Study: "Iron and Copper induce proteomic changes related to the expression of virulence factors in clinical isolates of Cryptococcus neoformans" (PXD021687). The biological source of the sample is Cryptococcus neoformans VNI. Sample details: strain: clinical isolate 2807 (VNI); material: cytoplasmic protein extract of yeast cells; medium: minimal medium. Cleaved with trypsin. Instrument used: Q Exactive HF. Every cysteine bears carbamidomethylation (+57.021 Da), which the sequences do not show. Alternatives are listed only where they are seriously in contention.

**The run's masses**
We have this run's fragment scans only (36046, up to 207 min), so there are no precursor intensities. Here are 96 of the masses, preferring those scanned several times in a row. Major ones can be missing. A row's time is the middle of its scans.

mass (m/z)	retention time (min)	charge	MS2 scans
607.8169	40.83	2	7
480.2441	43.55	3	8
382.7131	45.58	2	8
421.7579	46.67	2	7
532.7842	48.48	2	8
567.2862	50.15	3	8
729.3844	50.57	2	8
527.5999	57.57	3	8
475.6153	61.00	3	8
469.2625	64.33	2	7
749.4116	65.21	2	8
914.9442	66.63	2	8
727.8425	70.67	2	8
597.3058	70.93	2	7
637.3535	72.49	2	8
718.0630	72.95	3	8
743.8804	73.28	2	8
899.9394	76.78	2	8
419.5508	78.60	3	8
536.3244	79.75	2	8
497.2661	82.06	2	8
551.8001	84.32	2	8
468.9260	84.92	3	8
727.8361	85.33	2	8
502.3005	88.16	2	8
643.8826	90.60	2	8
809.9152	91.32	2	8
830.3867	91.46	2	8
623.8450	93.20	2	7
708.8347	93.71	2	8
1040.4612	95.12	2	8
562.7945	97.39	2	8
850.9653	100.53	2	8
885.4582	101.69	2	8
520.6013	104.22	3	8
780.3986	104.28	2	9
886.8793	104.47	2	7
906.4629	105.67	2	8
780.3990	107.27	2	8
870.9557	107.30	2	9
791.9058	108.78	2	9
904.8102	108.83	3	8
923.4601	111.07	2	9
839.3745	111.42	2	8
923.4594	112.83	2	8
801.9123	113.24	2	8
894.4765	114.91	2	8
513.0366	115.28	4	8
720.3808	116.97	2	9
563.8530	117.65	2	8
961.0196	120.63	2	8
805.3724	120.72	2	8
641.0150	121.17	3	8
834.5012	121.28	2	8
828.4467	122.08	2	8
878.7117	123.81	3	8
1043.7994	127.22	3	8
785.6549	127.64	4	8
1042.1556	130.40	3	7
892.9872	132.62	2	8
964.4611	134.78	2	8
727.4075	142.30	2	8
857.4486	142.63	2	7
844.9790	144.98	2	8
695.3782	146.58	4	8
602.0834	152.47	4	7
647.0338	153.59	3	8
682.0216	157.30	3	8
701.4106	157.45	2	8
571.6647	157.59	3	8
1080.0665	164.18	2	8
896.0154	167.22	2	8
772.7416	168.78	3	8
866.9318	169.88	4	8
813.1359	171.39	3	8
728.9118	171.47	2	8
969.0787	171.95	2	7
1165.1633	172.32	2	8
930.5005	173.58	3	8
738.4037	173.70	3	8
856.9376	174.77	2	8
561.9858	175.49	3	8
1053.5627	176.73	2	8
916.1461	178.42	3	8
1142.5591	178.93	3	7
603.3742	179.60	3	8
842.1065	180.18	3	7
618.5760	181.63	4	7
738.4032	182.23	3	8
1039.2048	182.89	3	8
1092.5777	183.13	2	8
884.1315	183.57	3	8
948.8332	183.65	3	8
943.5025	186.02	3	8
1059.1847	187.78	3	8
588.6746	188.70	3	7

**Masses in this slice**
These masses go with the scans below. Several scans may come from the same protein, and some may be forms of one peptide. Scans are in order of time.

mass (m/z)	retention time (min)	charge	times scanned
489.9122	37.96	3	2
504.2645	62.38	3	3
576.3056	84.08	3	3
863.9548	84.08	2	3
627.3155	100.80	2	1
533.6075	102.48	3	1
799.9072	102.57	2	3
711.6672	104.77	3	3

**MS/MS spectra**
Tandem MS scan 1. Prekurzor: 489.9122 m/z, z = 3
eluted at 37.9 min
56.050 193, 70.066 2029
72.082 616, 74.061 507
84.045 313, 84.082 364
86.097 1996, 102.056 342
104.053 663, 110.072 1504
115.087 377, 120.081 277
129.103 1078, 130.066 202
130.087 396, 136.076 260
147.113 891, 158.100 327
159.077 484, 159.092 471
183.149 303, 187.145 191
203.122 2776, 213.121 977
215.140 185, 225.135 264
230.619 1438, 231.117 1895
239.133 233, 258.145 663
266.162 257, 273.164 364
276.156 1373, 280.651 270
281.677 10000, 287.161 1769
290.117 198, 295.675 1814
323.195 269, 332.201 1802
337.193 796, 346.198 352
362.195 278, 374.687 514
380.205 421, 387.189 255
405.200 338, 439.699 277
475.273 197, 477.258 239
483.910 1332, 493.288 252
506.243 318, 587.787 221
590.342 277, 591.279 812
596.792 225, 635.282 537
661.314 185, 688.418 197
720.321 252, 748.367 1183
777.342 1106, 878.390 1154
Sequence: HKNPLTGEWEEK 0.99
From: Calnexin (CNE1, J9VLH0)
Fragment ions:
* 147.113 = y(1)+
* 74.061 = y(1)++
* 276.156 = y(2)+
* 405.200 = y(3)+
* 591.279 = y(4)+
* 720.321 = y(5)+
* 777.342 = y(6)+
* 878.390 = y(7)+
* 439.699 = y(7)++
* 266.162 = b(2)+
* 380.205 = b(3)+
* 477.258 = b(4)+
* 239.133 = b(4)++
* 590.342 = b(5)+
* 295.675 = b(5)++
* 346.198 = b(6)++
* 596.792 = b(10)++
* 661.314 = b(11)++
* 129.103 = y(1)-H2O+
* 130.087 = y(1)-NH3+
* 258.145 = y(2)-H2O+
* 387.189 = y(3)-H2O+
* 362.195 = b(3)-H2O+
* 230.619 = b(4)-NH3++
* 287.161 = b(5)-NH3++
* 337.193 = b(6)-H2O++
* 587.787 = b(10)-H2O++
* 483.910 = precursor-H2O+++
* 159.077 = int. TG
* 187.145 = int. LT-CO
* 215.140 = int. LT
* 70.066 = immonium P
* 84.045 = immonium E-H2O
* 84.082 = immonium K-NH3
* 86.097 = immonium L/I
* 102.056 = immonium E
* 110.072 = immonium H
* 159.092 = immonium W

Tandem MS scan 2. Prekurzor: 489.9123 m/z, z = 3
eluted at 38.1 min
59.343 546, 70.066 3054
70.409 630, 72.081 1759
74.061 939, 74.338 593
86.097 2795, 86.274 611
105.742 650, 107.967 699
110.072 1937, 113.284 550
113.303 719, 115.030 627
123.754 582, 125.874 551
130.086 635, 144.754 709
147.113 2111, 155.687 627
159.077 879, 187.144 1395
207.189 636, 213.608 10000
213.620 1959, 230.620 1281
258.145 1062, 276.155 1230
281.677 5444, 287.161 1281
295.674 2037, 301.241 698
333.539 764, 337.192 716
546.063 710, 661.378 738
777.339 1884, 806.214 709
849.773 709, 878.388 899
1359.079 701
Same precursor as scan 1 and at about the same time. Shared peaks include that scan's b(5)++, y(1)+, y(1)++, y(2)+, y(6)+ and y(7)+.
Sequence: HKNPLTGEWEEK 0.90
From: Calnexin (CNE1, J9VLH0)
Fragment ions:
* 147.113 = y(1)+
* 74.061 = y(1)++
* 276.155 = y(2)+
* 777.339 = y(6)+
* 878.388 = y(7)+
* 295.674 = b(5)++
* 130.086 = y(1)-NH3+
* 258.145 = y(2)-H2O+
* 230.620 = b(4)-NH3++
* 287.161 = b(5)-NH3++
* 337.192 = b(6)-H2O++
* 70.066 = immonium P
* 86.097 = immonium L/I
* 110.072 = immonium H

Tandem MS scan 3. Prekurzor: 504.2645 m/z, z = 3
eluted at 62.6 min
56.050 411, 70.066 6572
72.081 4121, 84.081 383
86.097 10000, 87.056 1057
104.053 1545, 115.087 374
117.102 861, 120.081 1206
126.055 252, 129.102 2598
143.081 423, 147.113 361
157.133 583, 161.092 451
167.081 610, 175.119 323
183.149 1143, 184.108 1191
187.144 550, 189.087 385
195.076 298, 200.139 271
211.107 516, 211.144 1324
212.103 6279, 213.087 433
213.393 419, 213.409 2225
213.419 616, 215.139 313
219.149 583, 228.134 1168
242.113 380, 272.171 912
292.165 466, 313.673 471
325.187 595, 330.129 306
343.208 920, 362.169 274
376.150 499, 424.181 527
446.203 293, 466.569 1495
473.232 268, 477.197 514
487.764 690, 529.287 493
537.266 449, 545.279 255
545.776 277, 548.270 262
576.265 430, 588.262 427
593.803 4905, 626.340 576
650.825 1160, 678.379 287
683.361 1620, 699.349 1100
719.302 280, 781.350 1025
Sequence: IPNPDYKGPWAPR 0.99
From: Calnexin (CNE1, J9VLH0)
Fragment ions:
* 175.119 = y(1)+
* 272.171 = y(2)+
* 343.208 = y(3)+
* 529.287 = y(4)+
* 626.340 = y(5)+
* 313.673 = y(5)++
* 683.361 = y(6)+
* 487.764 = y(8)++
* 545.279 = y(9)++
* 593.803 = y(10)++
* 650.825 = y(11)++
* 699.349 = y(12)++
* 466.569 = y(12)+++
* 211.144 = b(2)+
* 325.187 = b(3)+
* 537.266 = b(5)+
* 183.149 = a(2)+
* 184.108 = int. PN-CO
* 212.103 = int. PN
* 213.087 = int. PD
* 292.165 = int. YK
* 376.150 = int. PDY
* 424.181 = int. PNPD
* 70.066 = immonium P
* 84.081 = immonium K-NH3
* 86.097 = immonium L/I
* 87.056 = immonium N
* 545.776 = y(9)++ iso1

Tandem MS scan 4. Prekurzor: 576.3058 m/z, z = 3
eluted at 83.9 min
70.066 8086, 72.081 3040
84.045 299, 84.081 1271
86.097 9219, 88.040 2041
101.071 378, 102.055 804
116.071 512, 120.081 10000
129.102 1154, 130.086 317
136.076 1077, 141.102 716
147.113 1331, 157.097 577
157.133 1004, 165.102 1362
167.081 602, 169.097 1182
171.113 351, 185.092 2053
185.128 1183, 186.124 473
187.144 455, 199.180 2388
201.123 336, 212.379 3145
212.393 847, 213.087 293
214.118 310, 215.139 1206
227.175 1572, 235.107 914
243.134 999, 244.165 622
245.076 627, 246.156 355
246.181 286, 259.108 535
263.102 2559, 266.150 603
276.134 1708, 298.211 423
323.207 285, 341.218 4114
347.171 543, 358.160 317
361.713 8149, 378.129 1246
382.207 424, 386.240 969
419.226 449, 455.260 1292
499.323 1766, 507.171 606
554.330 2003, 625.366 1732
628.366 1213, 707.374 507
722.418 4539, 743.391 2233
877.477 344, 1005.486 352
Sequence: KGSLLEDFDPAVNPPK 0.99
From: Calnexin (CNE1, J9VLH0)
Fragment ions:
* 147.113 = y(1)+
* 244.165 = y(2)+
* 341.218 = y(3)+
* 171.113 = y(3)++
* 455.260 = y(4)+
* 554.330 = y(5)+
* 625.366 = y(6)+
* 722.418 = y(7)+
* 361.713 = y(7)++
* 419.226 = y(8)++
* 186.124 = b(2)+
* 386.240 = b(4)+
* 499.323 = b(5)+
* 628.366 = b(6)+
* 743.391 = b(7)+
* 1005.486 = b(9)+
* 129.102 = y(1)-H2O+
* 130.086 = y(1)-NH3+
* 323.207 = y(3)-H2O+
* 169.097 = b(2)-NH3+
* 185.092 = int. DP-CO
* 199.180 = int. LL-CO
* 201.123 = int. SL
* 213.087 = int. DP
* 214.118 = int. VN
* 215.139 = int. LE-CO
* 227.175 = int. LL
* 235.107 = int. DF-CO
* 243.134 = int. LE
* 245.076 = int. ED
* 263.102 = int. DF
* 358.160 = int. LED
* 378.129 = int. DFD
* 382.207 = int. PAVN
* 507.171 = int. EDFD
* 70.066 = immonium P
* 72.081 = immonium V
* 84.045 = immonium E-H2O
* 84.081 = immonium K-NH3
* 86.097 = immonium L/I
* 88.040 = immonium D
* 102.055 = immonium E
* 120.081 = immonium F

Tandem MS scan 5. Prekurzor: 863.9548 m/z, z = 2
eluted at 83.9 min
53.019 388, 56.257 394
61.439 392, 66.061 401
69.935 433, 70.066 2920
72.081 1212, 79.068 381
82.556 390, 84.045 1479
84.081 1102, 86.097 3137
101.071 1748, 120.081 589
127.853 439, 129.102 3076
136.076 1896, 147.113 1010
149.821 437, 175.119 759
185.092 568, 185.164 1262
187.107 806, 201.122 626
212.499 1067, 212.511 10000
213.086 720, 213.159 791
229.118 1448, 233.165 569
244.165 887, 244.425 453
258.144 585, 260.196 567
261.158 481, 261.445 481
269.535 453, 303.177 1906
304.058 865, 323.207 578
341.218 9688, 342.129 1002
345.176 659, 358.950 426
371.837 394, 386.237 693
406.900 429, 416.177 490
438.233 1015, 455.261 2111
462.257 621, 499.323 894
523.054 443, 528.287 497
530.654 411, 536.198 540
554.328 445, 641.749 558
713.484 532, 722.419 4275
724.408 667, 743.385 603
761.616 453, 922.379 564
The same neutral mass as scan 4, in a different charge state and at about the same time. Recurring here: that scan's b(5)+, b(7)+, y(1)+, y(2)+, y(3)+, y(4)+, y(5)+ and y(7)+.
Sequence: KGSLLEDFDPAVNPPK 0.99
From: Calnexin (CNE1, J9VLH0)
Fragment ions:
* 147.113 = y(1)+
* 244.165 = y(2)+
* 341.218 = y(3)+
* 455.261 = y(4)+
* 554.328 = y(5)+
* 722.419 = y(7)+
* 386.237 = b(4)+
* 499.323 = b(5)+
* 743.385 = b(7)+
* 129.102 = y(1)-H2O+
* 323.207 = y(3)-H2O+
* 438.233 = y(4)-NH3+
* 258.144 = int. GSL
* 70.066 = immonium P
* 72.081 = immonium V
* 84.045 = immonium E-H2O
* 84.081 = immonium K-NH3
* 86.097 = immonium L/I
* 120.081 = immonium F

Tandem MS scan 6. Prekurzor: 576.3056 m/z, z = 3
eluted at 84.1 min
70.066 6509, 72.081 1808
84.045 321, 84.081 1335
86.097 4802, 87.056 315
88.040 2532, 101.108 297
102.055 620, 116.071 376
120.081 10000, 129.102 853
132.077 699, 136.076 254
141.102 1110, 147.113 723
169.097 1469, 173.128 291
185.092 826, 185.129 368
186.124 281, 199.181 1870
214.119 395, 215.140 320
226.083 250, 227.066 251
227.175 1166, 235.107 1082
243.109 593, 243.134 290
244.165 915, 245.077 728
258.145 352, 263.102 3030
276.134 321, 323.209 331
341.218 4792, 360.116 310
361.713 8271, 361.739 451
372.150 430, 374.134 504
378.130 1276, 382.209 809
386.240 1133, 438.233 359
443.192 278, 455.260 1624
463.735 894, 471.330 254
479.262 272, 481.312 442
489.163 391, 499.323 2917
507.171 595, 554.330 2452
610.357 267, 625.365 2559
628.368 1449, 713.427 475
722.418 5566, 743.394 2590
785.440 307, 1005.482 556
The same neutral mass as scan 5, at another charge and at about the same time. Recurring here: that scan's b(5)+, b(7)+, y(1)+, y(2)+, y(3)+, y(4)+, y(5)+ and y(7)+.
Sequence: KGSLLEDFDPAVNPPK 0.99
From: Calnexin (CNE1, J9VLH0)
Fragment ions:
* 147.113 = y(1)+
* 244.165 = y(2)+
* 341.218 = y(3)+
* 455.260 = y(4)+
* 554.330 = y(5)+
* 625.365 = y(6)+
* 722.418 = y(7)+
* 361.713 = y(7)++
* 186.124 = b(2)+
* 386.240 = b(4)+
* 499.323 = b(5)+
* 628.368 = b(6)+
* 743.394 = b(7)+
* 1005.482 = b(9)+
* 129.102 = y(1)-H2O+
* 323.209 = y(3)-H2O+
* 438.233 = y(4)-NH3+
* 169.097 = b(2)-NH3+
* 481.312 = b(5)-H2O+
* 610.357 = b(6)-H2O+
* 101.108 = a(1)+
* 471.330 = a(5)+
* 199.181 = int. LL-CO
* 214.119 = int. VN
* 215.140 = int. LE-CO
* 227.066 = int. ED-H2O
* 227.175 = int. LL
* 235.107 = int. DF-CO
* 243.134 = int. LE
* 245.077 = int. ED
* 258.145 = int. GSL
* 263.102 = int. DF
* 378.130 = int. DFD
* 382.209 = int. PAVN
* 479.262 = int. PAVNP
* 507.171 = int. EDFD
* 70.066 = immonium P
* 72.081 = immonium V
* 84.045 = immonium E-H2O
* 84.081 = immonium K-NH3
* 86.097 = immonium L/I
* 87.056 = immonium N
* 88.040 = immonium D
* 102.055 = immonium E
* 120.081 = immonium F

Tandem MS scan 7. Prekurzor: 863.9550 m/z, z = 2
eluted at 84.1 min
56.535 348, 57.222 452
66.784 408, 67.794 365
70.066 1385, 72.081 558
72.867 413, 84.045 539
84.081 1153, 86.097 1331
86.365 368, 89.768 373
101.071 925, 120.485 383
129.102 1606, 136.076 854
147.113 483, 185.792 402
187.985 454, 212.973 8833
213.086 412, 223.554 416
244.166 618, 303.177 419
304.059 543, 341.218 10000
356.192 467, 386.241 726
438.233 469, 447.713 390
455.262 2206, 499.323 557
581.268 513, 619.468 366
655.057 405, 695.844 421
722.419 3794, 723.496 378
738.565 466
The same neutral mass as scan 4, at another charge and at about the same time. Recurring here: scan 4's b(4)+, b(5)+, y(1)+, y(2)+, y(3)+, y(4)+ and y(7)+.
Sequence: KGSLLEDFDPAVNPPK 0.90
From: Calnexin (CNE1, J9VLH0)
Fragment ions:
* 147.113 = y(1)+
* 244.166 = y(2)+
* 341.218 = y(3)+
* 455.262 = y(4)+
* 722.419 = y(7)+
* 386.241 = b(4)+
* 499.323 = b(5)+
* 129.102 = y(1)-H2O+
* 438.233 = y(4)-NH3+
* 213.086 = int. DP
* 70.066 = immonium P
* 72.081 = immonium V
* 84.045 = immonium E-H2O
* 84.081 = immonium K-NH3
* 86.097 = immonium L/I

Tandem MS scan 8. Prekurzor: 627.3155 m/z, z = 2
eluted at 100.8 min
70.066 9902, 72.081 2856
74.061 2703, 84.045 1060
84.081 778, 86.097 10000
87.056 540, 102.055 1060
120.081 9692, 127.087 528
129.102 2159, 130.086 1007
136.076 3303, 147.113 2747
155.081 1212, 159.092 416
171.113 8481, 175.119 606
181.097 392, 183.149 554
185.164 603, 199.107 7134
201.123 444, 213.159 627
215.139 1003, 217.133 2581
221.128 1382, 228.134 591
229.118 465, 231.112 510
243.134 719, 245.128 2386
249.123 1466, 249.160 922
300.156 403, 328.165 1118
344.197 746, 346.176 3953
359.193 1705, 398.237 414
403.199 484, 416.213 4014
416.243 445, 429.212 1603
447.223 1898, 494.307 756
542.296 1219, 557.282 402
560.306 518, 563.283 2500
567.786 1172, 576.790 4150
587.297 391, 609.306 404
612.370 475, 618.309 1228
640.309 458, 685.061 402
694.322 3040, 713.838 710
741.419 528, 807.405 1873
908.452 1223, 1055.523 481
Sequence: TPFTIMFGPDK 0.99
From: Calnexin (CNE1, J9VLH0)
Fragment ions:
* 147.113 = y(1)+
* 359.193 = y(3)+
* 416.213 = y(4)+
* 563.283 = y(5)+
* 694.322 = y(6)+
* 807.405 = y(7)+
* 908.452 = y(8)+
* 1055.523 = y(9)+
* 576.790 = y(10)++
* 199.107 = b(2)+
* 346.176 = b(3)+
* 447.223 = b(4)+
* 560.306 = b(5)+
* 129.102 = y(1)-H2O+
* 130.086 = y(1)-NH3+
* 567.786 = y(10)-H2O++
* 181.097 = b(2)-H2O+
* 328.165 = b(3)-H2O+
* 429.212 = b(4)-H2O+
* 542.296 = b(5)-H2O+
* 74.061 = a(1)+
* 171.113 = a(2)+
* 618.309 = precursor-H2O++
* 127.087 = int. GP-CO
* 155.081 = int. GP
* 215.139 = int. TI
* 217.133 = int. PF-CO
* 221.128 = int. FT-CO
* 231.112 = int. FT-H2O
* 245.128 = int. PF
* 249.123 = int. FT
* 70.066 = immonium P
* 84.081 = immonium K-NH3
* 86.097 = immonium L/I
* 120.081 = immonium F

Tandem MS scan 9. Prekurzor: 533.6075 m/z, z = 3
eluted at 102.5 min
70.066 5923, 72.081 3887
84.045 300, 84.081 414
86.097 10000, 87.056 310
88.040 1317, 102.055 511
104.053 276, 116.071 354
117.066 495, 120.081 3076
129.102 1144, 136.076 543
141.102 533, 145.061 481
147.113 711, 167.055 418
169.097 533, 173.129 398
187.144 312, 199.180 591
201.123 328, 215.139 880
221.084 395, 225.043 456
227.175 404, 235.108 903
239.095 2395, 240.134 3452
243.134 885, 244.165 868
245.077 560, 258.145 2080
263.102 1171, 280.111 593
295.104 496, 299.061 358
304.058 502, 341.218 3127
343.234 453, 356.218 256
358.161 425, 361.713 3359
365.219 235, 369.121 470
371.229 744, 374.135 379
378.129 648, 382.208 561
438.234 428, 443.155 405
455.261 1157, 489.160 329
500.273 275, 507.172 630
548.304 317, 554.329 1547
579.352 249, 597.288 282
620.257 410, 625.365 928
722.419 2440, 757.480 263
Against scan 6, the neutral mass is about 128.09 Da lighter. Shared peaks include scan 6's y(1)+, y(2)+, y(3)+, y(4)+, y(5)+, y(6)+, y(7)+ and y(7)++. Moved by the same mass: that scan's b(4)+ to 258.145 (b(3)+ here), b(5)+ to 371.229 (b(4)+ here), b(6)+ to 500.273 (b(5)+ here).
Sequence: GSLLEDFDPAVNPPK 0.99
From: Calnexin (CNE1, J9VLH0)
Fragment ions:
* 147.113 = y(1)+
* 244.165 = y(2)+
* 341.218 = y(3)+
* 455.261 = y(4)+
* 554.329 = y(5)+
* 625.365 = y(6)+
* 722.419 = y(7)+
* 361.713 = y(7)++
* 145.061 = b(2)+
* 258.145 = b(3)+
* 371.229 = b(4)+
* 500.273 = b(5)+
* 129.102 = y(1)-H2O+
* 438.234 = y(4)-NH3+
* 240.134 = b(3)-H2O+
* 597.288 = b(6)-H2O+
* 117.066 = a(2)+
* 343.234 = a(4)+
* 141.102 = int. PA-CO
* 169.097 = int. PA
* 173.129 = int. SL-CO
* 199.180 = int. LL-CO
* 201.123 = int. SL
* 215.139 = int. LE-CO
* 227.175 = int. LL
* 235.108 = int. DF-CO
* 243.134 = int. LE
* 245.077 = int. ED
* 263.102 = int. DF
* 356.218 = int. LLE
* 358.161 = int. LED
* 378.129 = int. DFD
* 382.208 = int. PAVN
* 507.172 = int. EDFD
* 70.066 = immonium P
* 72.081 = immonium V
* 84.045 = immonium E-H2O
* 84.081 = immonium K-NH3
* 86.097 = immonium L/I
* 87.056 = immonium N
* 88.040 = immonium D
* 102.055 = immonium E
* 120.081 = immonium F

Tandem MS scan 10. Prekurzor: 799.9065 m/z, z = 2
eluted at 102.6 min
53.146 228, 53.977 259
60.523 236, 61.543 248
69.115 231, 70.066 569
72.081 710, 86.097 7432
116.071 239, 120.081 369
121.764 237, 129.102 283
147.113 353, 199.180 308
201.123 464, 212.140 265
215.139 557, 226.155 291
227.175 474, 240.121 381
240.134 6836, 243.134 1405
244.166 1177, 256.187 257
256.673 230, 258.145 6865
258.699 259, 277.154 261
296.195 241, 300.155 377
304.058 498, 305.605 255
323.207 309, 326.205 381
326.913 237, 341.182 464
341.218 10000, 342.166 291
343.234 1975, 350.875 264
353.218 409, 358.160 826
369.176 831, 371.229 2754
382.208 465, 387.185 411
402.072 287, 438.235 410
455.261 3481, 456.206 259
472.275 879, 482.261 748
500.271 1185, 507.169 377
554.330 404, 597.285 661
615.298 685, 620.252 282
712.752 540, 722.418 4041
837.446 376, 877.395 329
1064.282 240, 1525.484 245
Same neutral mass as scan 9, at another charge and at about the same time. Shared peaks include that scan's b(4)+, b(5)+, y(1)+, y(2)+, y(3)+, y(4)+, y(5)+ and y(7)+.
Sequence: GSLLEDFDPAVNPPK 0.99
From: Calnexin (CNE1, J9VLH0)
Fragment ions:
* 147.113 = y(1)+
* 244.166 = y(2)+
* 341.218 = y(3)+
* 455.261 = y(4)+
* 554.330 = y(5)+
* 722.418 = y(7)+
* 837.446 = y(8)+
* 258.145 = b(3)+
* 371.229 = b(4)+
* 500.271 = b(5)+
* 615.298 = b(6)+
* 877.395 = b(8)+
* 129.102 = y(1)-H2O+
* 226.155 = y(2)-H2O+
* 323.207 = y(3)-H2O+
* 438.235 = y(4)-NH3+
* 240.134 = b(3)-H2O+
* 353.218 = b(4)-H2O+
* 482.261 = b(5)-H2O+
* 597.285 = b(6)-H2O+
* 343.234 = a(4)+
* 472.275 = a(5)+
* 199.180 = int. LL-CO
* 201.123 = int. SL
* 215.139 = int. LE-CO
* 227.175 = int. LL
* 243.134 = int. LE
* 358.160 = int. LED
* 382.208 = int. PAVN
* 507.169 = int. EDFD
* 70.066 = immonium P
* 72.081 = immonium V
* 86.097 = immonium L/I
* 120.081 = immonium F

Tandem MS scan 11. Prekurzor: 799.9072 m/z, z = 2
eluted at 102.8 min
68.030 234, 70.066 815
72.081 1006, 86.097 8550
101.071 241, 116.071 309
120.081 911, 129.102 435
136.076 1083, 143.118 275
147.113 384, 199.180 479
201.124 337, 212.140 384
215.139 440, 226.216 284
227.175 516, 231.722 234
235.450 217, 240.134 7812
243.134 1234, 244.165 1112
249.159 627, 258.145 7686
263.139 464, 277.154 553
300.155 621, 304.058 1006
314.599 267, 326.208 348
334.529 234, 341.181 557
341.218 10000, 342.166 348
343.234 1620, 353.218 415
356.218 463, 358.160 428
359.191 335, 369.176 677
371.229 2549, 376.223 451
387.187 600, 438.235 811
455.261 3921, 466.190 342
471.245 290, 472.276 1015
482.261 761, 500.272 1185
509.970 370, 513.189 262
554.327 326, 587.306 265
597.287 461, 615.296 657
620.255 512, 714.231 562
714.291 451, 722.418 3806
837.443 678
Same neutral mass as scan 9, in a different charge state and at about the same time. Shared peaks include scan 9's b(4)+, b(5)+, y(1)+, y(2)+, y(3)+, y(4)+, y(5)+ and y(7)+.
Sequence: GSLLEDFDPAVNPPK 0.99
From: Calnexin (CNE1, J9VLH0)
Fragment ions:
* 147.113 = y(1)+
* 244.165 = y(2)+
* 341.218 = y(3)+
* 455.261 = y(4)+
* 554.327 = y(5)+
* 722.418 = y(7)+
* 837.443 = y(8)+
* 258.145 = b(3)+
* 371.229 = b(4)+
* 500.272 = b(5)+
* 615.296 = b(6)+
* 129.102 = y(1)-H2O+
* 438.235 = y(4)-NH3+
* 240.134 = b(3)-H2O+
* 353.218 = b(4)-H2O+
* 482.261 = b(5)-H2O+
* 597.287 = b(6)-H2O+
* 343.234 = a(4)+
* 472.276 = a(5)+
* 587.306 = a(6)+
* 199.180 = int. LL-CO
* 201.124 = int. SL
* 215.139 = int. LE-CO
* 227.175 = int. LL
* 243.134 = int. LE
* 356.218 = int. LLE
* 358.160 = int. LED
* 471.245 = int. LLED
* 70.066 = immonium P
* 72.081 = immonium V
* 86.097 = immonium L/I
* 120.081 = immonium F

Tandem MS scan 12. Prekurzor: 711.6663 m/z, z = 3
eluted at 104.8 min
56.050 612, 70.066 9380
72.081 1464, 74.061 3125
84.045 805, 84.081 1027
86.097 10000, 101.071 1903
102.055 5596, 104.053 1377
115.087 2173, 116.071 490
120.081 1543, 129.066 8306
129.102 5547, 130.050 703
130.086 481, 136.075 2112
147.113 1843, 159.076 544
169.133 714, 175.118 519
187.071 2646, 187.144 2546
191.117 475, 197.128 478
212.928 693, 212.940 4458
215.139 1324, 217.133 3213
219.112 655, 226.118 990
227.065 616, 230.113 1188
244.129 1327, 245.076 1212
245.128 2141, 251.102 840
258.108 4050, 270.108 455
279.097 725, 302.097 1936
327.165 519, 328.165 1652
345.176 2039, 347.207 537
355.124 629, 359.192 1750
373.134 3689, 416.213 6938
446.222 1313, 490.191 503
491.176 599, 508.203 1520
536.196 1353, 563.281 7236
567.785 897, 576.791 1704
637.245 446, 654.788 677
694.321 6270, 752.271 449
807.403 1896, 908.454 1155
Relative to scan 8, this peptide measures about 879.36 Da heavier. The peaks in common include that scan's y(1)+, y(3)+, y(4)+, y(5)+, y(6)+, y(7)+, y(8)+ and y(10)++.
Sequence: AGEDYTDKTPFTIMFGPDK 0.99
From: Calnexin (CNE1, J9VLH0)
Fragment ions:
* 147.113 = y(1)+
* 74.061 = y(1)++
* 359.192 = y(3)+
* 416.213 = y(4)+
* 563.281 = y(5)+
* 694.321 = y(6)+
* 807.403 = y(7)+
* 908.454 = y(8)+
* 576.791 = y(10)++
* 129.066 = b(2)+
* 258.108 = b(3)+
* 373.134 = b(4)+
* 536.196 = b(5)+
* 637.245 = b(6)+
* 752.271 = b(7)+
* 129.102 = y(1)-H2O+
* 130.086 = y(1)-NH3+
* 244.129 = y(2)-H2O+
* 567.785 = y(10)-H2O++
* 355.124 = b(4)-H2O+
* 654.788 = b(12)-H2O++
* 101.071 = a(2)+
* 230.113 = a(3)+
* 508.203 = a(5)+
* 159.076 = int. GE-CO
* 187.071 = int. GE
* 187.144 = int. TI-CO
* 197.128 = int. TI-H2O
* 215.139 = int. TI
* 217.133 = int. PF-CO
* 227.065 = int. ED-H2O
* 245.076 = int. ED
* 245.128 = int. PF
* 251.102 = int. DY-CO
* 270.108 = int. GPD
* 279.097 = int. DY
* 302.097 = int. GED
* 327.165 = int. TDK-H2O
* 345.176 = int. TDK
* 446.222 = int. TDKT
* 70.066 = immonium P
* 84.045 = immonium E-H2O
* 84.081 = immonium K-NH3
* 86.097 = immonium L/I
* 102.055 = immonium E
* 104.053 = immonium M
* 120.081 = immonium F
* 136.075 = immonium Y

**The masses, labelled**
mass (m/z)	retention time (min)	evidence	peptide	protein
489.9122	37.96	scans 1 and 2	HKNPLTGEWEEK	CNE1
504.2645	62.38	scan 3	IPNPDYKGPWAPR	CNE1
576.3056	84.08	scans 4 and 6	KGSLLEDFDPAVNPPK	CNE1
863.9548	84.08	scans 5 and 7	KGSLLEDFDPAVNPPK	CNE1
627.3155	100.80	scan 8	TPFTIMFGPDK	CNE1
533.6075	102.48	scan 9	GSLLEDFDPAVNPPK	CNE1
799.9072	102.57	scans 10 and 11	GSLLEDFDPAVNPPK	CNE1
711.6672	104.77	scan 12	AGEDYTDKTPFTIMFGPDK	CNE1

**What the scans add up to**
- Scans 1, 2, 3, 4, 5, 6, 7, 8, 9, 10, 11 and 12: 6 peptides of Calnexin (CNE1, J9VLH0). These scans cover residues 147-165, 178-189, 227-242 and 356-368 of its 551 residues.